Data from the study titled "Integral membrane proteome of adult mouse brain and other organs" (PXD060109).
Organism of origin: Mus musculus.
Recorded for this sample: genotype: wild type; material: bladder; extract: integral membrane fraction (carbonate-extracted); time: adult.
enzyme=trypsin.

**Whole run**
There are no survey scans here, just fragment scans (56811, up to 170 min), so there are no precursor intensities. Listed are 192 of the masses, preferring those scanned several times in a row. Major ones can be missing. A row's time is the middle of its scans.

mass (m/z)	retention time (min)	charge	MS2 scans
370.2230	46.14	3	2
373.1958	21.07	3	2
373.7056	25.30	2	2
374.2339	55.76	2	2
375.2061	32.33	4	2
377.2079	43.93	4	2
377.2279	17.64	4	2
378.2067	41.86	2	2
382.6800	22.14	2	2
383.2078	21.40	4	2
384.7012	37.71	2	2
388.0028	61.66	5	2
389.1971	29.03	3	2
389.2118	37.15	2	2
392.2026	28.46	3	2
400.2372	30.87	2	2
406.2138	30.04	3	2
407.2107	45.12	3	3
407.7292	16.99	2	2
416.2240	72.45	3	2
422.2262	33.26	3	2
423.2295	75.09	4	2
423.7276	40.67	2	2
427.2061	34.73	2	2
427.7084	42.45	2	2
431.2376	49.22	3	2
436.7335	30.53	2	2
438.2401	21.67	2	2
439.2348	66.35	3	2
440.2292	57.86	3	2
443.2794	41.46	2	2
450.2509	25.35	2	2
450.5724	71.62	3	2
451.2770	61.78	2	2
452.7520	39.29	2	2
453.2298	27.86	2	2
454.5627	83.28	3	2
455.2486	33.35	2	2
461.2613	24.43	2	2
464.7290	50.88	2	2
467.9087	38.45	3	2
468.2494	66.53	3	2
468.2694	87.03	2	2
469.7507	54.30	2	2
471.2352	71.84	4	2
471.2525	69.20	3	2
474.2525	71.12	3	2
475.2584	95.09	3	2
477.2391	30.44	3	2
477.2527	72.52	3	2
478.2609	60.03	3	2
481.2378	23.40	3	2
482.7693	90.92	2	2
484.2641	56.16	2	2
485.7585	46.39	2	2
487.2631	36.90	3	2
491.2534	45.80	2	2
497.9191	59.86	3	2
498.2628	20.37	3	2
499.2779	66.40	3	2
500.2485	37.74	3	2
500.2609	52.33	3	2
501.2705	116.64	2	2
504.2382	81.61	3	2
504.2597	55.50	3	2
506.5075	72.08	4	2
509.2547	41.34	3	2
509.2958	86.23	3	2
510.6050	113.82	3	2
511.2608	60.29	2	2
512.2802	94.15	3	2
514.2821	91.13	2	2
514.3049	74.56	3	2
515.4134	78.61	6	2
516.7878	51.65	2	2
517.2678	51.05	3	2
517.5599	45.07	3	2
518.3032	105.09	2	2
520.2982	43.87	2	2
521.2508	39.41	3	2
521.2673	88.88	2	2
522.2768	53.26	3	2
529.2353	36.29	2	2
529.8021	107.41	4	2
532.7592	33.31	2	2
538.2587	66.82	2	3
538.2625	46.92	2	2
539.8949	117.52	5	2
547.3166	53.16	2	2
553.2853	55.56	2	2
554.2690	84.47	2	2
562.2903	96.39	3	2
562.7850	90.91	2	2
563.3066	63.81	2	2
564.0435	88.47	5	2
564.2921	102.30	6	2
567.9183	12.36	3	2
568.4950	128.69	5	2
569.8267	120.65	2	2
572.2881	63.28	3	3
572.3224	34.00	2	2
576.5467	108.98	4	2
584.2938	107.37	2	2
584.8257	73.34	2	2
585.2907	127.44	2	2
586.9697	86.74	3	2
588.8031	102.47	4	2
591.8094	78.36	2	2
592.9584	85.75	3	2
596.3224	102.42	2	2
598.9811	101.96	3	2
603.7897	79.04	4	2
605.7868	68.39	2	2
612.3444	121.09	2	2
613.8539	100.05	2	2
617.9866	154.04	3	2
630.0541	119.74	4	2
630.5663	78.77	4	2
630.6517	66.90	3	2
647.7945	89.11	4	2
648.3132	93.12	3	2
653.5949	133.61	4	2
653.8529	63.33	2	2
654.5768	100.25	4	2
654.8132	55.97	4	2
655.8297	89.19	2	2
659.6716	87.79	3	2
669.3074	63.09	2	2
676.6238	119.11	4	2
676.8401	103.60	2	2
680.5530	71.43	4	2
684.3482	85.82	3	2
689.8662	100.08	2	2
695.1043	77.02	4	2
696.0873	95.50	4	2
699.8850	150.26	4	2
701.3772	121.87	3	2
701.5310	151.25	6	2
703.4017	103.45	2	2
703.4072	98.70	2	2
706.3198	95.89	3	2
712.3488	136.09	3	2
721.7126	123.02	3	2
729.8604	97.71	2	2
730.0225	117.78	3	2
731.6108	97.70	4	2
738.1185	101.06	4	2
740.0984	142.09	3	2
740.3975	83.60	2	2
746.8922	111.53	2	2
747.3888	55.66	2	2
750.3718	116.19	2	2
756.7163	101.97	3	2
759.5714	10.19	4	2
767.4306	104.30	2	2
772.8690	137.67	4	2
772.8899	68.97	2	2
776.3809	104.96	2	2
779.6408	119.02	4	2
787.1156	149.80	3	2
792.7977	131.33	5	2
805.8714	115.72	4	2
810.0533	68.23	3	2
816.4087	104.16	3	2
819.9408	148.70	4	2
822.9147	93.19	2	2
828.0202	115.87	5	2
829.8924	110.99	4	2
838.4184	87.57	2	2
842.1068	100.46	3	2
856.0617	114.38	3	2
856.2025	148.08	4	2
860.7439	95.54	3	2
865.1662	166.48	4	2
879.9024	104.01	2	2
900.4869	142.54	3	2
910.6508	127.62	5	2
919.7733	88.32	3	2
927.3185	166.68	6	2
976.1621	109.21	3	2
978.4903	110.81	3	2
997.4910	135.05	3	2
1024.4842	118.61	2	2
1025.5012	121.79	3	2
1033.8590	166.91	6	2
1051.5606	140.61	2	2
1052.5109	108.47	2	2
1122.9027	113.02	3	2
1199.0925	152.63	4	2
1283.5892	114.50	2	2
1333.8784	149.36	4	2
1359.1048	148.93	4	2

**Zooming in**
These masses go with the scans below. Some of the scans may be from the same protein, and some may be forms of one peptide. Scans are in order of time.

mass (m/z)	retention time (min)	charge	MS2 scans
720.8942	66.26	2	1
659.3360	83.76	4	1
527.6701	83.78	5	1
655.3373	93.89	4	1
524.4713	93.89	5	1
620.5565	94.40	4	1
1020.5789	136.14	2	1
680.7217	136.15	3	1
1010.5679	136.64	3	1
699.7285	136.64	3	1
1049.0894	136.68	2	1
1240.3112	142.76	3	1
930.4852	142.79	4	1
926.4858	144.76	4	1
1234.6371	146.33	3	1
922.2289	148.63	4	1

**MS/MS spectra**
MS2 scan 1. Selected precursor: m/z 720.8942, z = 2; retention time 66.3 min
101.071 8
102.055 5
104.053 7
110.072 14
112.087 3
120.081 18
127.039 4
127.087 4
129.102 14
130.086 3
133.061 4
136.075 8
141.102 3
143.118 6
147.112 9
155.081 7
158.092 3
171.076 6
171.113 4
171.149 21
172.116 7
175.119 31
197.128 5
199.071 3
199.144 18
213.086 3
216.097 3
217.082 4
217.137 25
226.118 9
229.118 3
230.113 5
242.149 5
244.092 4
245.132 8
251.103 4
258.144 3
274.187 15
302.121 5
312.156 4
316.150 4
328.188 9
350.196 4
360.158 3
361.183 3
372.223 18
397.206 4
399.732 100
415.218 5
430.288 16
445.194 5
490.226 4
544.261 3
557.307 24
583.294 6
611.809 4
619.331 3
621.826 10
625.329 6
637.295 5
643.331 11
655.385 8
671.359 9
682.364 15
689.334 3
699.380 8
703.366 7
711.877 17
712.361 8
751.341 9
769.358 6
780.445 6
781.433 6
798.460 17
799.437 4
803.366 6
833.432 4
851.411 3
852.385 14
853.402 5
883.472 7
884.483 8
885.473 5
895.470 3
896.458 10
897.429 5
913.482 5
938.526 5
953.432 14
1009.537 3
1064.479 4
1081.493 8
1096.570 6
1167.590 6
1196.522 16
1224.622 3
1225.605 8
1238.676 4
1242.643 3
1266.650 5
Putative IDs:
1. VVESLDVGPDRVR (0.99)
From: Collagen alpha-3(VI) chain (Col6a3, E9PWQ3)
Ions assigned:
- 102.055: imm E
- 112.087: imm R-NH3
- 127.087: internal-GP-CO
- 155.081: internal-GP
- 158.092: y1-NH3+
- 171.149: a2+
- 175.119: y1+
- 199.071: internal-ES-H2O
- 199.144: b2+
- 213.086: internal-PD
- 217.082: internal-ES
- 229.118: internal-VE
- 274.187: y2+
- 316.150: internal-VES
- 328.188: b3+
- 350.196: y6++
- 397.206: b4-H2O+
- 399.732: y7++
- 415.218: b4+
- 430.288: y3+
- 445.194: internal-ESLD
- 557.307: y10++
- 621.826: y11++
- 625.329: b6-H2O+
- 643.331: b6+
- 671.359: y12++
- 682.364: y6-NH3+
- 699.380: y6+
- 711.877: parent-H2O++
- 780.445: y7-H2O+
- 781.433: y7-NH3+
- 798.460: y7+
- 895.470: y8-H2O+
- 896.458: b9+
- 913.482: y8+
- 1009.537: y9-NH3+
- 1096.570: y10-NH3+
- 1167.590: b11+
- 1224.622: y11-H2O+
- 1225.605: y11-NH3+
- 1238.676: a12+
- 1242.643: y11+
- 1266.650: b12+

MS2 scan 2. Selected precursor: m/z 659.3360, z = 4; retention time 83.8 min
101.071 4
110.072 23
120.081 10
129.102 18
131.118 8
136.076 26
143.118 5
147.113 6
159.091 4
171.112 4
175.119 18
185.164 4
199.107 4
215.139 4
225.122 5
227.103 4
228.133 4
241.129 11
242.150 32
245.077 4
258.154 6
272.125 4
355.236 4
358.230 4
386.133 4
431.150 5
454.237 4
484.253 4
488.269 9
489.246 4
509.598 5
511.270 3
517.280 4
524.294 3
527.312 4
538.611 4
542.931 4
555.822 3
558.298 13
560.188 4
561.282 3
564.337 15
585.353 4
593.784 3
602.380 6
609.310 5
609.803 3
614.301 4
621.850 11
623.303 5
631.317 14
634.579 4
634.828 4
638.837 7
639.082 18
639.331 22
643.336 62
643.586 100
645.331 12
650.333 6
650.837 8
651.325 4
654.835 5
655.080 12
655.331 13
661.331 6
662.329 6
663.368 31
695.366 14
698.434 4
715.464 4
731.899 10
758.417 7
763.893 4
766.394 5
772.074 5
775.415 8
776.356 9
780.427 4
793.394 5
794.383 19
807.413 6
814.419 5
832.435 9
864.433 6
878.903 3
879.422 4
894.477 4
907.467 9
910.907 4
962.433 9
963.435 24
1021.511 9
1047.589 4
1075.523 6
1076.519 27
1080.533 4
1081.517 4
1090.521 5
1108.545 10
Putative IDs:
1. TRPEFYLNSHM(+15.99)DQQGVISAIRR (0.99)
From: Collagen alpha-3(VI) chain (Col6a3, E9PWQ3)
Ions assigned:
- 101.071: imm Q
- 110.072: imm H
- 120.081: imm F
- 136.076: imm Y
- 175.119: y1+
- 241.129: b2-NH3+
- 258.154: b2+
- 358.230: y6++
- 454.237: b7++
- 484.253: b4+
- 509.598: y13+++
- 538.611: y14+++
- 555.822: y10-NH3++
- 564.337: y10++
- 585.353: y5-NH3+
- 602.380: y5+
- 614.301: b5-NH3+
- 621.850: y11++
- 623.303: b10++
- 631.317: b5+
- 643.336: parent-CH4SO++++
- 643.586: parent-CH4SO++++ M+1
- 654.835: parent-H2O++++
- 655.080: parent-NH3++++
- 655.331: parent-NH3++++ M+1
- 663.368: y12-CH4SO++
- 695.366: y12++
- 698.434: y6-NH3+
- 715.464: y6+
- 731.899: y13-CH4SO++
- 763.893: y13++
- 775.415: y14-CH4SO++
- 794.383: b6+
- 807.413: y14++
- 832.435: y15-CH4SO++
- 864.433: y15++
- 907.467: b7+
- 910.907: b15++
- 1021.511: b8+
- 1090.521: b9-H2O+
- 1108.545: b9+

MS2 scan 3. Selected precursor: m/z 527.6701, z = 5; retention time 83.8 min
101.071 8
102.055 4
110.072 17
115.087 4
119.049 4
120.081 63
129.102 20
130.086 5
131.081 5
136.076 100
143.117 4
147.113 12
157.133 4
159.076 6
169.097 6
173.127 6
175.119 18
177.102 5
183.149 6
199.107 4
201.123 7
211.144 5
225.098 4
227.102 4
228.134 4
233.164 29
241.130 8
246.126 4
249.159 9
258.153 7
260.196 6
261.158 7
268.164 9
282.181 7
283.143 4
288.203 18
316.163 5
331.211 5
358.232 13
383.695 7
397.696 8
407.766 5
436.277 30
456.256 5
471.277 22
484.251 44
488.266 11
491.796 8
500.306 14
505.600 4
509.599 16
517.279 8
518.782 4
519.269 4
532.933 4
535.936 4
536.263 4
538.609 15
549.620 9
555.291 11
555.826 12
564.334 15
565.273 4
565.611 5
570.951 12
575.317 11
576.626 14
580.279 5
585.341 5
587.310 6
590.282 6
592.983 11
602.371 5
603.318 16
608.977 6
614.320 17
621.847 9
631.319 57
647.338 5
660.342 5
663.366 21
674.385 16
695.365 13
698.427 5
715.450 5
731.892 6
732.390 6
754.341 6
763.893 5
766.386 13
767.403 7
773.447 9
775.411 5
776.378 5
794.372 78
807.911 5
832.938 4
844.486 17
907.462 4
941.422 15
Same neutral mass as scan 2, at another charge and at about the same time. Shared peaks include that scan's y6+, y6++, y10++, y11++, y12++, y13++, y13+++ and y14+++.
Putative IDs:
1. TRPEFYLNSHM(+15.99)DQQGVISAIRR (0.99)
From: Collagen alpha-3(VI) chain (Col6a3, E9PWQ3)
Ions assigned:
- 101.071: imm Q
- 102.055: imm E
- 110.072: imm H
- 120.081: imm F
- 131.081: internal-SA-CO
- 136.076: imm Y
- 159.076: internal-SA
- 173.127: internal-IS-CO
- 175.119: y1+
- 199.107: internal-PE-CO
- 201.123: internal-IS
- 225.098: internal-SH
- 227.102: internal-PE
- 228.134: internal-LN
- 241.130: b2-NH3+
- 258.153: b2+
- 316.163: b5++
- 358.232: y6++
- 397.696: b6++
- 407.766: y7++
- 436.277: y8++
- 456.256: a4+
- 484.251: b4+
- 491.796: y9-NH3++
- 500.306: y9++
- 509.599: y13+++
- 538.609: y14+++
- 555.826: y10-NH3++
- 564.334: y10++
- 576.626: y15+++
- 585.341: y5-NH3+
- 602.371: y5+
- 614.320: y16+++
- 621.847: y11++
- 631.319: b5+
- 663.366: y12-CH4SO++
- 695.365: y12++
- 698.427: y6-NH3+
- 715.450: y6+
- 731.892: y13-CH4SO++
- 732.390: y13-CH4SO++ M+1
- 754.341: b12++
- 763.893: y13++
- 766.386: a6+
- 776.378: b6-H2O+
- 794.372: b6+
- 907.462: b7+

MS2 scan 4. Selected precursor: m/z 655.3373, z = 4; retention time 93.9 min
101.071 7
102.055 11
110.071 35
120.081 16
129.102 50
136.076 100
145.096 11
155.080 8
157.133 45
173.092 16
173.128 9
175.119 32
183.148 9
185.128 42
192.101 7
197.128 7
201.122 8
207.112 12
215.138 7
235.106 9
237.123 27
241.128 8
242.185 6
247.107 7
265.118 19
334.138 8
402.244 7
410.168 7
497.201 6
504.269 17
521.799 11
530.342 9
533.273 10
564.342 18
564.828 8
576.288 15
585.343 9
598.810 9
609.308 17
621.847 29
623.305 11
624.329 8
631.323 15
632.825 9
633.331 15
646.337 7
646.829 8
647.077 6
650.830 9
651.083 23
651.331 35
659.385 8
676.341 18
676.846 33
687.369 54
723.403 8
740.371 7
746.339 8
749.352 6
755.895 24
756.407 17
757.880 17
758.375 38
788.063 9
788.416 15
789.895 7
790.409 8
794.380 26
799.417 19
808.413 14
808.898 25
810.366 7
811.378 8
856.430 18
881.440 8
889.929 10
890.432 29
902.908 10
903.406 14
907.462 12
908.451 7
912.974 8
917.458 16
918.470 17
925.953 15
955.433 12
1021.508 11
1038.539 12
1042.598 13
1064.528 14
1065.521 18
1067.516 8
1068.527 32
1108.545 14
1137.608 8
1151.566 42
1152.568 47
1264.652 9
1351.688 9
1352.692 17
Against scan 3, this peptide measures about 15.99 Da lighter. Recurring here: scan 3's b5+, b6+, b7+, y1+, y10++ and y11++. Moved by the same mass, divided by the ion's charge: scan 3's b12++ to 746.339, y12++ to 687.369, y13++ to 755.895, y13+++ to 504.269, y14+++ to 533.273.
Putative IDs:
1. TRPEFYLNSHMDQQGVISAIRR (0.99)
From: Collagen alpha-3(VI) chain (Col6a3, E9PWQ3)
Ions assigned:
- 101.071: imm Q
- 102.055: imm E
- 110.071: imm H
- 120.081: imm F
- 136.076: imm Y
- 175.119: y1+
- 241.128: b2-NH3+
- 504.269: y13+++
- 533.273: y14+++
- 564.342: y10++
- 585.343: y5-NH3+
- 621.847: y11++
- 623.305: b10++
- 631.323: b5+
- 650.830: parent-H2O++++
- 651.083: parent-NH3++++
- 651.331: parent-NH3++++ M+1
- 687.369: y12++
- 746.339: b12++
- 755.895: y13++
- 790.409: y14-H2O++
- 794.380: b6+
- 799.417: y14++
- 810.366: b13++
- 856.430: y15++
- 890.432: b7-NH3+
- 902.908: b15++
- 903.406: b15++ M+1
- 907.462: b7+
- 912.974: y16++
- 1021.508: b8+
- 1108.545: b9+
Probably mixed in: IAYTYSISFEEEKNIR/3 at m/z 655.00, with b2+ 185.128, y3+ 402.244, y4+ 530.342, y5+ 659.385, y9+ 1151.566, y10+ 1264.652, y11+ 1351.688

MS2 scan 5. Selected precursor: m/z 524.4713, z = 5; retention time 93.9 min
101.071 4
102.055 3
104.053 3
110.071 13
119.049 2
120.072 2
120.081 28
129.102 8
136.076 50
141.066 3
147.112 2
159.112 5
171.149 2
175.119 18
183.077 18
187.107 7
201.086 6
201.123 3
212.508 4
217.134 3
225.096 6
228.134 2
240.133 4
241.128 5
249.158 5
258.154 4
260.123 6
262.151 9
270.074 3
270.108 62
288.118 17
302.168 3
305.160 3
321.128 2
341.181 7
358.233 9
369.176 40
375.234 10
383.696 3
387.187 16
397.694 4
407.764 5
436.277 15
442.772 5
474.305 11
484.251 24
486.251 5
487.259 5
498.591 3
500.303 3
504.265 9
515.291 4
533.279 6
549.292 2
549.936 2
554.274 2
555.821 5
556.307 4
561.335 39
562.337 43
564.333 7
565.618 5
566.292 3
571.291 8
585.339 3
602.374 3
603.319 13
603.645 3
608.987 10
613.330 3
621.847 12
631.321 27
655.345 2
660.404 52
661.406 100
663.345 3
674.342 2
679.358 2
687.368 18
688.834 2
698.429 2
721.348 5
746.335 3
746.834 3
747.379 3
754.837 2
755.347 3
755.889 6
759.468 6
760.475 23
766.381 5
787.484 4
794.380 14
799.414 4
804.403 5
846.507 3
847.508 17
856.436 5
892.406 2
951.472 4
The same neutral mass as scan 4, in a different charge state and at about the same time. Shared peaks include scan 4's y10++, y11++, y12++, y13++, y13+++, y14++, y14+++ and y15++.
Putative IDs:
1. TRPEFYLNSHMDQQGVISAIRR (0.99)
From: Collagen alpha-3(VI) chain (Col6a3, E9PWQ3)
Ions assigned:
- 101.071: imm Q
- 102.055: imm E
- 104.053: imm M
- 110.071: imm H
- 120.081: imm F
- 136.076: imm Y
- 175.119: y1+
- 241.128: b2-NH3+
- 258.154: b2+
- 358.233: y6++
- 397.694: b6++
- 407.764: y7++
- 436.277: y8++
- 484.251: b4+
- 500.303: y9++
- 504.265: y13+++
- 533.279: y14+++
- 555.821: y10-NH3++
- 564.333: y10++
- 571.291: y15+++
- 585.339: y5-NH3+
- 602.374: y5+
- 603.319: a5+
- 608.987: y16+++
- 613.330: y11-NH3++
- 621.847: y11++
- 631.321: b5+
- 663.345: y17+++
- 687.368: y12++
- 698.429: y6-NH3+
- 746.335: b12++
- 746.834: b12++ M+1
- 747.379: y13-NH3++
- 755.889: y13++
- 794.380: b6+
- 799.414: y14++
- 856.436: y15++

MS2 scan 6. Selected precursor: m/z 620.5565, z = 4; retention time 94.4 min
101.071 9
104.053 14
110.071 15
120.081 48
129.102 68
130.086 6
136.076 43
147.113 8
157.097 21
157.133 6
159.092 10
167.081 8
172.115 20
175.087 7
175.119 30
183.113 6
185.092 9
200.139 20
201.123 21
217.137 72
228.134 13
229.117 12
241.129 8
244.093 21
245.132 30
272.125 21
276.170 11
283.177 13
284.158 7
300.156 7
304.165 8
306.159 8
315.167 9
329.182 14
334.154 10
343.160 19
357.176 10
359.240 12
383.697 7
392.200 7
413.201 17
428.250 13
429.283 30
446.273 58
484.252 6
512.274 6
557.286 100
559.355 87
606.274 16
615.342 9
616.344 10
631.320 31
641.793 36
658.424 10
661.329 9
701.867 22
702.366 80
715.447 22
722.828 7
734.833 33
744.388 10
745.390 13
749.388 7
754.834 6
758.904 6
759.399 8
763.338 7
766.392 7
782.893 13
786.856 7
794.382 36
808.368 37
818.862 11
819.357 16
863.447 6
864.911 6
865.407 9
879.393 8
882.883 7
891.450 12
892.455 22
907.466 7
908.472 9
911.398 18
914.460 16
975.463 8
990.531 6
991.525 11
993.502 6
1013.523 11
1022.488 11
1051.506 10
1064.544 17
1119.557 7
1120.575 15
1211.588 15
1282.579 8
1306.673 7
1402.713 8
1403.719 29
Against scan 3, this peptide measures about 155.12 Da lighter. Shared peaks include scan 3's b4+, b5+, b6+, b7+ and y1+.
Putative IDs:
1. TRPEFYLN(+0.98)SHM(+15.99)DQQGVISAIR (0.85)
2. TRPEFYLN(+0.98)SH(+15.99)MDQQGVISAIR (0.05)
Same sequence; the site is what is uncertain.
From: Collagen alpha-3(VI) chain (Col6a3, E9PWQ3)
Ions assigned for the leading candidate:
- 101.071: imm Q
- 104.053: imm M
- 110.071: imm H
- 120.081: imm F
- 136.076: imm Y
- 175.119: y1+
- 241.129: b2-NH3+
- 359.240: y3+
- 446.273: y4+
- 484.252: b4+
- 559.355: y5+
- 631.320: b5+
- 658.424: y6+
- 715.447: y7+
- 754.834: b12++
- 766.392: a6+
- 794.382: b6+
- 818.862: b13++
- 819.357: b13++ M+1
- 882.883: b14++
- 907.466: b7+
- 911.398: b15++
- 1022.488: b8+

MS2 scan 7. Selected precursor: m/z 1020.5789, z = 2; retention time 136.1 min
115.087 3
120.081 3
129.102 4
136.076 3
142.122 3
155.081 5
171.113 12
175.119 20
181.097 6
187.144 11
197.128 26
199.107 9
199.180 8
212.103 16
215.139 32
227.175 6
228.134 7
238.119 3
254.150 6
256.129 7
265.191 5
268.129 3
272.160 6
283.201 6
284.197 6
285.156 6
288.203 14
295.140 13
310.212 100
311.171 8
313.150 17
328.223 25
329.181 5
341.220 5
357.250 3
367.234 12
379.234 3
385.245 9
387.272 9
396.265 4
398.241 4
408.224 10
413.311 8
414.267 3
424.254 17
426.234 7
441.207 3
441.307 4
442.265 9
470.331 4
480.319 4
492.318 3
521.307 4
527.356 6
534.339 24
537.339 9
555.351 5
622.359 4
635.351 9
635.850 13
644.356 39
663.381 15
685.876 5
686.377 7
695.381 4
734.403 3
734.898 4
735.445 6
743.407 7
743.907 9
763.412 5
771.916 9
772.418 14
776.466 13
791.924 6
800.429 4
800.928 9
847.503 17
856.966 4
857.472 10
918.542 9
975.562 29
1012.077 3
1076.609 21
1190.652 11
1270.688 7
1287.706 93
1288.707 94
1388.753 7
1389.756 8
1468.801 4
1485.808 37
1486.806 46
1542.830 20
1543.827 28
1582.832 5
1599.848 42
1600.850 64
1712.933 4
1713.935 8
Putative IDs:
1. LTLLGGPTPNTGAALEFVLR (0.99)
From: Collagen alpha-3(VI) chain (Col6a3, E9PWQ3)
Ions assigned:
- 120.081: imm F
- 155.081: internal-GP
- 171.113: internal-LG
- 175.119: y1+
- 181.097: internal-PT-H2O
- 187.144: a2+
- 197.128: b2-H2O+
- 199.107: internal-PT
- 199.180: internal-LL-CO
- 212.103: internal-PN
- 215.139: b2+
- 227.175: internal-LL
- 228.134: internal-LGG
- 238.119: internal-GPT-H2O
- 256.129: internal-GPT
- 284.197: internal-LLG
- 288.203: y2+
- 295.140: internal-TPN-H2O
- 310.212: b3-H2O+
- 313.150: internal-TPN
- 328.223: b3+
- 341.220: internal-LLGG
- 385.245: internal-TLLG
- 387.272: y3+
- 413.311: a4+
- 441.207: internal-PNTGA
- 441.307: b4+
- 480.319: b5-H2O+
- 527.356: a6+
- 534.339: y4+
- 537.339: b6-H2O+
- 555.351: b6+
- 635.351: y12-H2O++
- 644.356: y12++
- 663.381: y5+
- 685.876: y13-H2O++
- 686.377: y13-H2O++ M+1
- 734.403: y14-H2O++
- 734.898: y14-NH3++
- 735.445: b8-H2O+
- 743.407: y14++
- 743.907: y14++ M+1
- 771.916: y15++
- 772.418: y15++ M+1
- 776.466: y6+
- 800.429: y16++
- 847.503: y7+
- 856.966: y17++
- 918.542: y8+
- 975.562: y9+
- 1076.609: y10+
- 1190.652: y11+
- 1270.688: y12-NH3+
- 1287.706: y12+
- 1288.707: y12+ M+1
- 1388.753: y13+
- 1389.756: y13+ M+1
- 1485.808: y14+
- 1486.806: y14+ M+1
- 1542.830: y15+
- 1543.827: y15+ M+1
- 1582.832: y16-NH3+
- 1599.848: y16+
- 1600.850: y16+ M+1
- 1712.933: y17+
- 1713.935: y17+ M+1

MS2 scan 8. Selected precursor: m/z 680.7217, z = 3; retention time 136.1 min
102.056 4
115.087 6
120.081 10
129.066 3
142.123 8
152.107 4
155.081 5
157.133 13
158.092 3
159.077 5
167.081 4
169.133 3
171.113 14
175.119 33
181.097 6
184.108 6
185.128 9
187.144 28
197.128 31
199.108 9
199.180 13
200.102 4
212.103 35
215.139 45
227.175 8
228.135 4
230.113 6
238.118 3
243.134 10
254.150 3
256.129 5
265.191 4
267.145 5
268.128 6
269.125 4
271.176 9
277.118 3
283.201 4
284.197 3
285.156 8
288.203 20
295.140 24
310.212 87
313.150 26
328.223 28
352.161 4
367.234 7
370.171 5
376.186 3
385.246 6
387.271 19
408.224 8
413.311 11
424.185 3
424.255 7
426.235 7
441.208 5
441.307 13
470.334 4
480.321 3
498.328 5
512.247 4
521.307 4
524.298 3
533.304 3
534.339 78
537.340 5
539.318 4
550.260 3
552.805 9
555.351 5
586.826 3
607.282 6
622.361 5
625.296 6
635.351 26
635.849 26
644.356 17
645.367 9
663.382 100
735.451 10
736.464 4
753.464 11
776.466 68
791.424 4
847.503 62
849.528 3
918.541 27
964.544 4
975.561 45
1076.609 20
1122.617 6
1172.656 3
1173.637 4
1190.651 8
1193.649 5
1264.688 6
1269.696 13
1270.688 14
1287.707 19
Same neutral mass as scan 7, in a different charge state and at about the same time. The peaks in common include scan 7's y6+, y7+, y8+, y9+, y10+, y11+, y12+ and y12++.
Putative IDs:
1. LTLLGGPTPNTGAALEFVLR (0.99)
From: Collagen alpha-3(VI) chain (Col6a3, E9PWQ3)
Ions assigned:
- 102.056: imm E
- 120.081: imm F
- 129.066: internal-GA
- 155.081: internal-GP
- 157.133: internal-AL-CO
- 158.092: y1-NH3+
- 159.077: internal-TG
- 171.113: internal-LG
- 175.119: y1+
- 181.097: internal-PT-H2O
- 184.108: internal-PN-CO
- 185.128: internal-AL
- 187.144: a2+
- 197.128: b2-H2O+
- 199.108: internal-PT
- 199.180: internal-LL-CO
- 200.102: internal-GAA
- 212.103: internal-PN
- 215.139: b2+
- 227.175: internal-LL
- 228.135: internal-LGG
- 230.113: internal-TGA
- 238.118: internal-GPT-H2O
- 243.134: internal-LE
- 256.129: internal-GPT
- 271.176: y2-NH3+
- 277.118: internal-EF
- 284.197: internal-LLG
- 288.203: y2+
- 295.140: internal-TPN-H2O
- 310.212: b3-H2O+
- 313.150: internal-TPN
- 328.223: b3+
- 370.171: internal-PNTG
- 376.186: internal-EFV
- 385.246: internal-TLLG
- 387.271: y3+
- 413.311: a4+
- 424.255: y7++
- 441.208: internal-PNTGA
- 441.307: b4+
- 470.334: a5+
- 480.321: b5-H2O+
- 498.328: b5+
- 512.247: internal-PNTGAA
- 534.339: y4+
- 537.340: b6-H2O+
- 555.351: b6+
- 586.826: y11-H2O++
- 635.351: y12-H2O++
- 635.849: y12-NH3++
- 644.356: y12++
- 645.367: y5-H2O+
- 663.382: y5+
- 776.466: y6+
- 791.424: y16-H2O++
- 847.503: y7+
- 918.541: y8+
- 964.544: b10+
- 975.561: y9+
- 1076.609: y10+
- 1122.617: b12+
- 1190.651: y11+
- 1193.649: b13+
- 1264.688: b14+
- 1269.696: y12-H2O+
- 1270.688: y12-NH3+
- 1287.707: y12+

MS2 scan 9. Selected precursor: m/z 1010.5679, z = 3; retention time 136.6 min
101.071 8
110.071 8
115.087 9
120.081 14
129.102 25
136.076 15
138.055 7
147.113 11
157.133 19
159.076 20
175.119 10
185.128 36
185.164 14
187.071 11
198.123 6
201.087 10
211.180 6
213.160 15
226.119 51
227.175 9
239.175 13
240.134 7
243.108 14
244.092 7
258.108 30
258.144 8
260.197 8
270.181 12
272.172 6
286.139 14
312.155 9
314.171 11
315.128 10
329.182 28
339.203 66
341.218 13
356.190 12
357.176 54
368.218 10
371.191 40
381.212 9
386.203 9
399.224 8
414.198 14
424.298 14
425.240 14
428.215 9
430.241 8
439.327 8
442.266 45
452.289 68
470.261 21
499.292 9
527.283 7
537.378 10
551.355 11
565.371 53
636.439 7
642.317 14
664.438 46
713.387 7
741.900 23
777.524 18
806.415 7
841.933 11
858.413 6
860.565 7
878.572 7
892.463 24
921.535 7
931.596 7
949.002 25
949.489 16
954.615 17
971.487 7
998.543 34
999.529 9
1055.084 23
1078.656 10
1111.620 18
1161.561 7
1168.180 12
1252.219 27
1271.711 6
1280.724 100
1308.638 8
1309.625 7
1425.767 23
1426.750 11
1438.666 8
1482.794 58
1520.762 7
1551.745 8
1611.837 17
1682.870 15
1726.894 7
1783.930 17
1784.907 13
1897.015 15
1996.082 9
Putative IDs:
1. IAEGVPQLLIVLTAEPSGD(+57.02)DVRGPSVVLK (0.35)
2. IAEGVPQLLIVLTAEPSGDD(+57.02)VRGPSVVLK (0.35)
3. another sequence or form (0.30)
Same sequence; the site is what is uncertain.
From: Collagen alpha-3(VI) chain (Col6a3, E9PWQ3), if the peptide is right
Ions assigned for the leading candidate:
- 101.071: imm Q
- 129.102: y1-H2O+
- 147.113: y1+
- 157.133: a2+
- 185.128: b2+
- 258.108: internal-AEG
- 260.197: y2+
- 286.139: internal-EGV
- 314.171: b3+
- 339.203: internal-PQL
- 341.218: y7-H2O++
- 357.176: internal-AEGV
- 371.191: b4+
- 439.327: internal-LLIV
- 442.266: a5+
- 452.289: internal-PQLL
- 470.261: b5+
- 565.371: internal-PQLLI
- 664.438: internal-PQLLIV
- 741.900: y14++
- 806.415: y15++
- 841.933: y16++
- 892.463: y17++
- 921.535: b9+
- 949.002: y18++
- 954.615: y9+
- 998.543: y19++
- 1055.084: y20++
- 1111.620: y21++
- 1168.180: y22++
- 1271.711: y24-H2O++
- 1280.724: y24++
- 1482.794: y14+
- 1611.837: y15+
- 1682.870: y16+
- 1783.930: y17+
- 1897.015: y18+
- 1996.082: y19+

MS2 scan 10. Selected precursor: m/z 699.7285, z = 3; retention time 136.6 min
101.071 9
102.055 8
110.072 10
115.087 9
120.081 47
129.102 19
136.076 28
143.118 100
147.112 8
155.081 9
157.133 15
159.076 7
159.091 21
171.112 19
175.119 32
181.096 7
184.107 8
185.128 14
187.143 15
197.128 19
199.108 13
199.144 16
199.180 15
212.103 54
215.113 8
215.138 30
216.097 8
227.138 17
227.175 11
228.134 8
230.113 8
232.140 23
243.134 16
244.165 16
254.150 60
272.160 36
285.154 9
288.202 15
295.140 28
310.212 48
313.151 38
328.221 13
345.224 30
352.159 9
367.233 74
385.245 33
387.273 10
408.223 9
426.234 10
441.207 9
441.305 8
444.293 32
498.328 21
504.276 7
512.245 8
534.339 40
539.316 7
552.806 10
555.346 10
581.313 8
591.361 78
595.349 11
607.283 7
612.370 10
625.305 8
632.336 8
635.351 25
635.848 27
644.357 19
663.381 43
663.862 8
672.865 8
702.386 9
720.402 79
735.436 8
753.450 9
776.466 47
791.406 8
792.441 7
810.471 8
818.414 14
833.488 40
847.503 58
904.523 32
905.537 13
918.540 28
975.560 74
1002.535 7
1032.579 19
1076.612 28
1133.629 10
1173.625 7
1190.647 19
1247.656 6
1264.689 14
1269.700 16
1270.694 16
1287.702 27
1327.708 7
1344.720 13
Against scan 8, the neutral mass is about 57.02 Da heavier. Shared peaks include scan 8's y6+, y7+, y8+, y9+, y10+, y11+, y12+ and y12++. Shifted by that mass: scan 8's b2+ to 272.160, b3+ to 385.245, b4+ to 498.328, b5+ to 555.346, b6+ to 612.370.
Putative IDs:
1. (+57.02)-LTLLGGPTPNTGAALEFVLR (0.75)
2. another sequence or form (0.25)
From: Collagen alpha-3(VI) chain (Col6a3, E9PWQ3), if the peptide is right
Ions assigned:
- 102.055: imm E
- 120.081: imm F
- 143.118: a1+
- 155.081: internal-GP
- 157.133: internal-AL-CO
- 159.076: internal-TG
- 171.112: b1+
- 175.119: y1+
- 181.096: internal-PT-H2O
- 184.107: internal-PN-CO
- 185.128: internal-AL
- 187.143: internal-TL-CO
- 197.128: internal-TL-H2O
- 199.108: internal-PT
- 199.180: internal-LL-CO
- 212.103: internal-PN
- 215.138: internal-TL
- 216.097: internal-NT
- 227.175: internal-LL
- 228.134: internal-LGG
- 230.113: internal-TGA
- 243.134: internal-LE
- 244.165: a2+
- 254.150: b2-H2O+
- 272.160: b2+
- 288.202: y2+
- 295.140: internal-TPN-H2O
- 310.212: internal-TLL-H2O
- 313.151: internal-TPN
- 328.221: internal-TLL
- 367.233: b3-H2O+
- 385.245: b3+
- 387.273: y3+
- 441.207: internal-PNTGA
- 498.328: b4+
- 512.245: internal-PNTGAA
- 534.339: y4+
- 555.346: b5+
- 612.370: b6+
- 635.351: y12-H2O++
- 635.848: y12-NH3++
- 644.357: y12++
- 663.381: y5+
- 776.466: y6+
- 810.471: b8+
- 847.503: y7+
- 918.540: y8+
- 975.560: y9+
- 1076.612: y10+
- 1173.625: y11-NH3+
- 1190.647: y11+
- 1269.700: y12-H2O+
- 1270.694: y12-H2O+ M+1
- 1287.702: y12+

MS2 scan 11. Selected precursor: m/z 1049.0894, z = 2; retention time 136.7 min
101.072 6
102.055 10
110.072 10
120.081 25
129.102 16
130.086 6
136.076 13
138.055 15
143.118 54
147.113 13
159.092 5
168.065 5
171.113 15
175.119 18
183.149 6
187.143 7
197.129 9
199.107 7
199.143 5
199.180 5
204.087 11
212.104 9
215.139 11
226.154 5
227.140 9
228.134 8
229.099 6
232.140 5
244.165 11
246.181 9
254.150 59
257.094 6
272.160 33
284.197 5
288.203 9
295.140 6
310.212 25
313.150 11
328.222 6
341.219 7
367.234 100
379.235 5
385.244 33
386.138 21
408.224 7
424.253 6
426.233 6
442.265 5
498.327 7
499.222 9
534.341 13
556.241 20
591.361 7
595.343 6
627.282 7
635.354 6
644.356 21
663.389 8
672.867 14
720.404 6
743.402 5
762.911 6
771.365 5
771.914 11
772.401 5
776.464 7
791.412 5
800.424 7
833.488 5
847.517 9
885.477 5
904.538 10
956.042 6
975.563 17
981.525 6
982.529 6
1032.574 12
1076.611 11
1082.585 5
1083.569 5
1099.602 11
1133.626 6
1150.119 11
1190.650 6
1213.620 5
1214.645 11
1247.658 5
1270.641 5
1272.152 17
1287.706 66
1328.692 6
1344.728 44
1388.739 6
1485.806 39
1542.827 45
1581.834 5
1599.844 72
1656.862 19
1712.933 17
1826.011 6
Against scan 8, the neutral mass is about 57.02 Da heavier. Recurring here: scan 8's y4+, y5+, y6+, y9+, y10+, y11+, y12+ and y12++. Shifted by that mass: that scan's b2+ to 272.160, b3+ to 385.244, b4+ to 498.327.
Putative IDs:
1. (+57.02)-LTLLGGPTPNTGAALEFVLR (0.75)
2. another sequence or form (0.25)
From: Collagen alpha-3(VI) chain (Col6a3, E9PWQ3), if the peptide is right
Ions assigned:
- 102.055: imm E
- 120.081: imm F
- 143.118: a1+
- 171.113: b1+
- 175.119: y1+
- 187.143: internal-TL-CO
- 197.129: internal-TL-H2O
- 199.107: internal-PT
- 212.104: internal-PN
- 215.139: internal-TL
- 228.134: internal-LGG
- 244.165: a2+
- 254.150: b2-H2O+
- 272.160: b2+
- 284.197: internal-LLG
- 288.203: y2+
- 295.140: internal-TPN-H2O
- 310.212: internal-TLL-H2O
- 313.150: internal-TPN
- 328.222: internal-TLL
- 341.219: internal-LLGG
- 367.234: b3-H2O+
- 385.244: b3+
- 498.327: b4+
- 534.341: y4+
- 635.354: y12-H2O++
- 644.356: y12++
- 663.389: y5+
- 743.402: y14++
- 762.911: y15-H2O++
- 771.914: y15++
- 776.464: y6+
- 800.424: y16++
- 975.563: y9+
- 1076.611: y10+
- 1190.650: y11+
- 1287.706: y12+
- 1388.739: y13+
- 1485.806: y14+
- 1542.827: y15+
- 1581.834: y16-H2O+
- 1599.844: y16+
- 1712.933: y17+
- 1826.011: y18+

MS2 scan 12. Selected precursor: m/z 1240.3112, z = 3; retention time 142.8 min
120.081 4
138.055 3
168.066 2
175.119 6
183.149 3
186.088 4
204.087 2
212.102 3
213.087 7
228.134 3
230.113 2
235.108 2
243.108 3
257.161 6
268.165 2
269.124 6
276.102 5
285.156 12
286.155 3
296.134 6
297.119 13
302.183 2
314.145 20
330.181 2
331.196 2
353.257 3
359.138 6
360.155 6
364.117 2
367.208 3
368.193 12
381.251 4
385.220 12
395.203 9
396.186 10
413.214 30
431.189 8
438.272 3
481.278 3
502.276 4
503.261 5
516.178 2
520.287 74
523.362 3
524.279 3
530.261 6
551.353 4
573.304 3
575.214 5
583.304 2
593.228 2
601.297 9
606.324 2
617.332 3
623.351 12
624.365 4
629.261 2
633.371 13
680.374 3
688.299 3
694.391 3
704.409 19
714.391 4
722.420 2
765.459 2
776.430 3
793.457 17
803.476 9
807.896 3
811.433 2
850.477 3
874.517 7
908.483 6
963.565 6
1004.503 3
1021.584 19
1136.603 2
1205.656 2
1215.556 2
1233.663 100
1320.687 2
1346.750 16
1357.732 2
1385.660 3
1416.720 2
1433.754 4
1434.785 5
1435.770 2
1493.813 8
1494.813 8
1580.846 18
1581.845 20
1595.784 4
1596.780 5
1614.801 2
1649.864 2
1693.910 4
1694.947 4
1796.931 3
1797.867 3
Putative IDs:
1. QGGAVPIGIGIGNADISEM(+15.99)QTISFIPDFAVAIPTFR (0.99)
From: Collagen alpha-3(VI) chain (Col6a3, E9PWQ3)
Ions assigned:
- 120.081: imm F
- 175.119: y1+
- 186.088: b2+
- 212.102: internal-QT-H2O
- 213.087: internal-PD
- 228.134: internal-GAV
- 230.113: internal-QT
- 235.108: internal-SF
- 243.108: b3+
- 268.165: internal-AVP
- 276.102: internal-M(+15.99)Q
- 285.156: internal-IGN
- 296.134: b4-H2O+
- 297.119: b4-NH3+
- 314.145: b4+
- 360.155: internal-PDF
- 364.117: internal-SEM(+15.99)
- 381.251: internal-AVPI
- 385.220: a5+
- 395.203: b5-H2O+
- 396.186: b5-NH3+
- 413.214: b5+
- 431.189: internal-PDFA
- 438.272: internal-PIGIG
- 502.276: y4-H2O+
- 503.261: y4-NH3+
- 520.287: y4+
- 530.261: internal-PDFAV
- 551.353: internal-PIGIGI
- 601.297: internal-PDFAVA
- 606.324: b7-NH3+
- 617.332: y11++
- 623.351: b7+
- 633.371: y5+
- 680.374: b8+
- 704.409: y6+
- 765.459: a9+
- 776.430: b9-NH3+
- 793.457: b9+
- 803.476: y7+
- 850.477: b10+
- 874.517: y8+
- 963.565: b11+
- 1021.584: y9+
- 1136.603: y10+
- 1205.656: b14+
- 1233.663: y11+
- 1320.687: b15+
- 1346.750: y12+
- 1493.813: y13+
- 1494.813: y13+ M+1
- 1580.846: y14+
- 1581.845: y14+ M+1
- 1649.864: b18+

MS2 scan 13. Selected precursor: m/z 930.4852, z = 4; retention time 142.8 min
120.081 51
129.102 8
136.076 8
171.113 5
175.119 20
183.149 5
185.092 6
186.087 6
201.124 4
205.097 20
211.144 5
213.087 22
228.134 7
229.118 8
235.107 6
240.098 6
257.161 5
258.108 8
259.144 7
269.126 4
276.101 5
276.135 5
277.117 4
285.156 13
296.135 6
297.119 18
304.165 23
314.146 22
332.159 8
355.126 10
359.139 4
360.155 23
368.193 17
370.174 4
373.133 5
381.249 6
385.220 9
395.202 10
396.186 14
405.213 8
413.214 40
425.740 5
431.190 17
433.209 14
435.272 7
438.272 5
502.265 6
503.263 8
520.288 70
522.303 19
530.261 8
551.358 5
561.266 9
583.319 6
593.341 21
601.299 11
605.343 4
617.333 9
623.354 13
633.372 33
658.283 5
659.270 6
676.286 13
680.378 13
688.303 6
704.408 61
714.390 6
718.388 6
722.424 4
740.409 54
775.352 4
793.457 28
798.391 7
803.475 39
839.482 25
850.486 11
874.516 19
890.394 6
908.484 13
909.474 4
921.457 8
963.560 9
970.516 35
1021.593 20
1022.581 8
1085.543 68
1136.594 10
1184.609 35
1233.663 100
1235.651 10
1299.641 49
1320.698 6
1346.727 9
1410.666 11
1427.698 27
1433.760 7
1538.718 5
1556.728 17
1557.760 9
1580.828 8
Same neutral mass as scan 12, in a different charge state and at about the same time. The peaks in common include scan 12's y6+, y7+, y8+, y9+, y10+, y11+, y11++ and y14+.
Putative IDs:
1. QGGAVPIGIGIGNADISEM(+15.99)QTISFIPDFAVAIPTFR (0.99)
From: Collagen alpha-3(VI) chain (Col6a3, E9PWQ3)
Ions assigned:
- 120.081: imm F
- 171.113: internal-AV
- 175.119: y1+
- 183.149: internal-PI-CO
- 185.092: internal-PD-CO
- 186.087: b2+
- 201.124: internal-IS
- 211.144: internal-PI
- 213.087: internal-PD
- 228.134: internal-GAV
- 229.118: internal-DI
- 235.107: internal-SF
- 276.101: internal-M(+15.99)Q
- 285.156: internal-IGN
- 296.135: b4-H2O+
- 297.119: b4-NH3+
- 314.146: b4+
- 360.155: internal-PDF
- 381.249: internal-AVPI
- 385.220: a5+
- 395.202: b5-H2O+
- 396.186: b5-NH3+
- 413.214: b5+
- 431.190: internal-PDFA
- 438.272: internal-PIGIG
- 503.263: y4-NH3+
- 520.288: y4+
- 530.261: internal-PDFAV
- 551.358: internal-PIGIGI
- 601.299: internal-PDFAVA
- 605.343: b7-H2O+
- 617.333: y11++
- 623.354: b7+
- 633.372: y5+
- 680.378: b8+
- 704.408: y6+
- 793.457: b9+
- 803.475: y7+
- 850.486: b10+
- 874.516: y8+
- 963.560: b11+
- 1021.593: y9+
- 1136.594: y10+
- 1233.663: y11+
- 1320.698: b15+
- 1433.760: b16+
- 1580.828: y14+
Probably mixed in: FGVEQDVDMVFASFIR/2 at m/z 930.45, with b2+ 205.097, b3+ 304.165, b4+ 433.209, y3+ 435.272, y4+ 522.303, b5+ 561.266, y5+ 593.341, y6+ 740.409, y7+ 839.482, b8+ 890.394, y8+ 970.516, y9+ 1085.543, y10+ 1184.609, y11+ 1299.641, y12+ 1427.698

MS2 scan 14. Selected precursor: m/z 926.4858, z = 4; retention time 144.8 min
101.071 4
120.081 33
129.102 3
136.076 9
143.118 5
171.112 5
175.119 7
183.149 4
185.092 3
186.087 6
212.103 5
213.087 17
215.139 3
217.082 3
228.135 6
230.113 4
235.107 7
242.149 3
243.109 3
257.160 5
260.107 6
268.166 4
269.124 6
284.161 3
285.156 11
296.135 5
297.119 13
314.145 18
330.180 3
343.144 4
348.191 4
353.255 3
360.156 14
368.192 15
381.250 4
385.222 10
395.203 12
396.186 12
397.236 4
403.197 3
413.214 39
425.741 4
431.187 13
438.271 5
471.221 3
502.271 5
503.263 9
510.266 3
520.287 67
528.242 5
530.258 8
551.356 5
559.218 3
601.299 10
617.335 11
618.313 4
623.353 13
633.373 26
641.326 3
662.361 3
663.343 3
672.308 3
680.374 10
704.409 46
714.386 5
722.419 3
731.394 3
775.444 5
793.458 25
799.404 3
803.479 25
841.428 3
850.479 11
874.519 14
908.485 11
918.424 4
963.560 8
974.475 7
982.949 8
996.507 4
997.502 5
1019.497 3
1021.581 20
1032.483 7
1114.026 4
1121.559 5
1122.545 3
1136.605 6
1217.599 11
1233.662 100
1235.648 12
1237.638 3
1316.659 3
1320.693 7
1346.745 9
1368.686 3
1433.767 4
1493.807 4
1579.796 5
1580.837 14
Against scan 13, this peptide measures about 16.00 Da lighter. The peaks in common include scan 13's y6+, y7+, y8+, y9+, y10+, y11+, y11++ and y14+.
Putative IDs:
1. QGGAVPIGIGIGNADISEMQTISFIPDFAVAIPTFR (0.99)
From: Collagen alpha-3(VI) chain (Col6a3, E9PWQ3)
Ions assigned:
- 101.071: a1+
- 120.081: imm F
- 143.118: internal-AV-CO
- 171.112: internal-AV
- 175.119: y1+
- 185.092: internal-PD-CO
- 186.087: b2+
- 212.103: internal-QT-H2O
- 213.087: internal-PD
- 215.139: internal-TI
- 217.082: internal-SE
- 228.135: internal-GAV
- 230.113: internal-QT
- 235.107: internal-SF
- 242.149: internal-AVA
- 243.109: b3+
- 260.107: internal-MQ
- 268.166: internal-AVP
- 285.156: internal-IGN
- 296.135: b4-H2O+
- 297.119: b4-NH3+
- 314.145: b4+
- 330.180: internal-ISF-H2O
- 348.191: internal-ISF
- 360.156: internal-PDF
- 381.250: internal-AVPI
- 385.222: a5+
- 395.203: b5-H2O+
- 396.186: b5-NH3+
- 413.214: b5+
- 438.271: internal-PIGIG
- 502.271: y4-H2O+
- 503.263: y4-NH3+
- 510.266: b6+
- 520.287: y4+
- 530.258: internal-PDFAV
- 551.356: internal-PIGIGI
- 601.299: internal-PDFAVA
- 617.335: y11++
- 623.353: b7+
- 633.373: y5+
- 662.361: b8-H2O+
- 663.343: b8-NH3+
- 680.374: b8+
- 704.409: y6+
- 775.444: b9-H2O+
- 793.458: b9+
- 803.479: y7+
- 850.479: b10+
- 874.519: y8+
- 963.560: b11+
- 1021.581: y9+
- 1136.605: y10+
- 1233.662: y11+
- 1320.693: b15+
- 1346.745: y12+
- 1433.767: b16+
- 1493.807: y13+
- 1580.837: y14+

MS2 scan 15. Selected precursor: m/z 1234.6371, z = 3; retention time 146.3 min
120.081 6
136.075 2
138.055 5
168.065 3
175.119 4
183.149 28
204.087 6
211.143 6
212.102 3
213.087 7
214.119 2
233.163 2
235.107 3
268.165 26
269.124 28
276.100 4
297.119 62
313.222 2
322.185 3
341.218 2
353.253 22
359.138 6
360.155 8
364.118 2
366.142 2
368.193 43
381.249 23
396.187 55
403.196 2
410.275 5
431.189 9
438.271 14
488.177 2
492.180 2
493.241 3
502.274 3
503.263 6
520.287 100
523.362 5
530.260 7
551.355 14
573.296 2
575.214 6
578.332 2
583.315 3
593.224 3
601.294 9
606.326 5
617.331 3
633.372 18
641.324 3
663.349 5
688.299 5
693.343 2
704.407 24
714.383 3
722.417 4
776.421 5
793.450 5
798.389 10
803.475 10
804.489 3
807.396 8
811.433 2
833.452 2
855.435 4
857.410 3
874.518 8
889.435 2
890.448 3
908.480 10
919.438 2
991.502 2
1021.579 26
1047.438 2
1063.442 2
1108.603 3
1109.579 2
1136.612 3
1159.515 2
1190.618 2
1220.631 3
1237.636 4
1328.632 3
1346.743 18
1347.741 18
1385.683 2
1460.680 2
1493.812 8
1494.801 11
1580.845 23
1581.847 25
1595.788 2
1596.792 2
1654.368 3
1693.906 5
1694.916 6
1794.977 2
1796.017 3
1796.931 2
Relative to scan 13, the neutral mass is about 17.02 Da lighter. The peaks in common include that scan's y5+, y6+, y7+, y8+, y9+, y10+, y11++ and y14+. Moved by the same mass: that scan's b4+ to 297.119, b5+ to 396.187, b7+ to 606.326, b8+ to 663.349, b9+ to 776.421.
Putative IDs:
1. (-17.03)-QGGAVPIGIGIGNADISEM(+15.99)QTISFIPDFAVAIPTFR (0.99)
From: Collagen alpha-3(VI) chain (Col6a3, E9PWQ3)
Ions assigned:
- 120.081: imm F
- 175.119: y1+
- 183.149: internal-PI-CO
- 211.143: internal-PI
- 213.087: internal-PD
- 235.107: internal-SF
- 268.165: internal-AVP
- 269.124: a4+
- 276.100: internal-M(+15.99)Q
- 297.119: b4+
- 322.185: y2+
- 341.218: internal-IGIG
- 360.155: internal-PDF
- 364.118: internal-SEM(+15.99)
- 368.193: a5+
- 381.249: internal-AVPI
- 396.187: b5+
- 431.189: internal-PDFA
- 438.271: internal-PIGIG
- 493.241: b6+
- 502.274: y4-H2O+
- 503.263: y4-NH3+
- 520.287: y4+
- 530.260: internal-PDFAV
- 551.355: internal-PIGIGI
- 578.332: a7+
- 601.294: internal-PDFAVA
- 606.326: b7+
- 617.331: y11++
- 633.372: y5+
- 663.349: b8+
- 704.407: y6+
- 776.421: b9+
- 803.475: y7+
- 833.452: b10+
- 874.518: y8+
- 1021.579: y9+
- 1136.612: y10+
- 1346.743: y12+
- 1347.741: y12+ M+1
- 1493.812: y13+
- 1580.845: y14+
- 1581.847: y14+ M+1
- 1794.977: y16+

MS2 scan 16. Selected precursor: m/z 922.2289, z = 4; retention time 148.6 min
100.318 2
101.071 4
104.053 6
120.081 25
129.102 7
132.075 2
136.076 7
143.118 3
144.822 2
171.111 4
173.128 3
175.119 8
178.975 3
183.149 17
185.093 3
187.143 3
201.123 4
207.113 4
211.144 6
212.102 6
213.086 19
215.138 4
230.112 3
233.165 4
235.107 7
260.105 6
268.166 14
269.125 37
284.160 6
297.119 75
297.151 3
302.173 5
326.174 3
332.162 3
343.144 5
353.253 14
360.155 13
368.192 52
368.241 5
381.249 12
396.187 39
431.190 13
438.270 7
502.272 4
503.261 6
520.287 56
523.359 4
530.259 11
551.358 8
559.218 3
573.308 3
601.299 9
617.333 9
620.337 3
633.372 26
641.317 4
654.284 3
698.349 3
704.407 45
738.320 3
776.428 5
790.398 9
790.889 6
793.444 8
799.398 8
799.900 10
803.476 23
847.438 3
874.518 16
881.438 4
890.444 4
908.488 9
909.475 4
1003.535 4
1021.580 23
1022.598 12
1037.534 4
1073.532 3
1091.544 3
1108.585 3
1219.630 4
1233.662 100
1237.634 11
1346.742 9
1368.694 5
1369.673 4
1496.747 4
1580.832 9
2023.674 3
Against scan 15, the neutral mass is about 16.00 Da lighter. Shared peaks include scan 15's y5+, y6+, y7+, y8+, y9+, y11++, y12+ and y14+.
Putative IDs:
1. (-17.03)-QGGAVPIGIGIGNADISEMQTISFIPDFAVAIPTFR (0.90)
From: Collagen alpha-3(VI) chain (Col6a3, E9PWQ3)
Ions assigned:
- 101.071: imm Q
- 104.053: imm M
- 120.081: imm F
- 143.118: internal-AV-CO
- 171.111: internal-AV
- 173.128: internal-IS-CO
- 175.119: y1+
- 183.149: internal-PI-CO
- 185.093: internal-PD-CO
- 187.143: internal-TI-CO
- 201.123: internal-IS
- 207.113: internal-SF-CO
- 211.144: internal-PI
- 212.102: internal-QT-H2O
- 213.086: internal-PD
- 215.138: internal-TI
- 230.112: internal-QT
- 235.107: internal-SF
- 260.105: internal-MQ
- 268.166: internal-AVP
- 269.125: a4+
- 284.160: internal-TIS-H2O
- 297.119: b4+
- 302.173: internal-TIS
- 360.155: internal-PDF
- 368.192: a5+
- 381.249: internal-AVPI
- 396.187: b5+
- 431.190: internal-PDFA
- 438.270: internal-PIGIG
- 502.272: y4-H2O+
- 503.261: y4-NH3+
- 520.287: y4+
- 530.259: internal-PDFAV
- 551.358: internal-PIGIGI
- 601.299: internal-PDFAVA
- 617.333: y11++
- 633.372: y5+
- 704.407: y6+
- 776.428: b9+
- 803.476: y7+
- 874.518: y8+
- 1021.580: y9+
- 1233.662: y11+
- 1346.742: y12+
- 1580.832: y14+

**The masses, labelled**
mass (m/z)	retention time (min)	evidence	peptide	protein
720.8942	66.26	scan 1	VVESLDVGPDRVR	Col6a3
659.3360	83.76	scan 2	TRPEFYLNSHM(+15.99)DQQGVISAIRR	Col6a3
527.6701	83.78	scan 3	TRPEFYLNSHM(+15.99)DQQGVISAIRR	Col6a3
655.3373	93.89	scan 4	TRPEFYLNSHMDQQGVISAIRR	Col6a3
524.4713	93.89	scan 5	TRPEFYLNSHMDQQGVISAIRR	Col6a3
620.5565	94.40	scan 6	TRPEFYLN(+0.98)SHM(+15.99)DQQGVISAIR (site uncertain)	Col6a3
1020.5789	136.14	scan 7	LTLLGGPTPNTGAALEFVLR	Col6a3
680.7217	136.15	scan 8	LTLLGGPTPNTGAALEFVLR	Col6a3
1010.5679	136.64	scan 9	IAEGVPQLLIVLTAEPSGD(+57.02)DVRGPSVVLK (only a guess)	Col6a3, if the peptide is right
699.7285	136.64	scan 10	(+57.02)-LTLLGGPTPNTGAALEFVLR (uncertain)	Col6a3, if the peptide is right
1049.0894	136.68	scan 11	(+57.02)-LTLLGGPTPNTGAALEFVLR (uncertain)	Col6a3, if the peptide is right
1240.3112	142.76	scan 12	QGGAVPIGIGIGNADISEM(+15.99)QTISFIPDFAVAIPTFR	Col6a3
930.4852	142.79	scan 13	QGGAVPIGIGIGNADISEM(+15.99)QTISFIPDFAVAIPTFR	Col6a3
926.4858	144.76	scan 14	QGGAVPIGIGIGNADISEMQTISFIPDFAVAIPTFR	Col6a3
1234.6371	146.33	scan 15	(-17.03)-QGGAVPIGIGIGNADISEM(+15.99)QTISFIPDFAVAIPTFR	Col6a3
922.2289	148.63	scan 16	(-17.03)-QGGAVPIGIGIGNADISEMQTISFIPDFAVAIPTFR	Col6a3

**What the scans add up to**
- Scans 1, 2, 3, 4, 5, 6, 7, 8, 12, 13, 14, 15 and 16: 5 peptides of Collagen alpha-3(VI) chain (Col6a3, E9PWQ3). These scans cover residues 1051-1063, 1073-1114 and 1154-1189 of its 3284 residues. Scans 9, 10 and 11 may belong here too.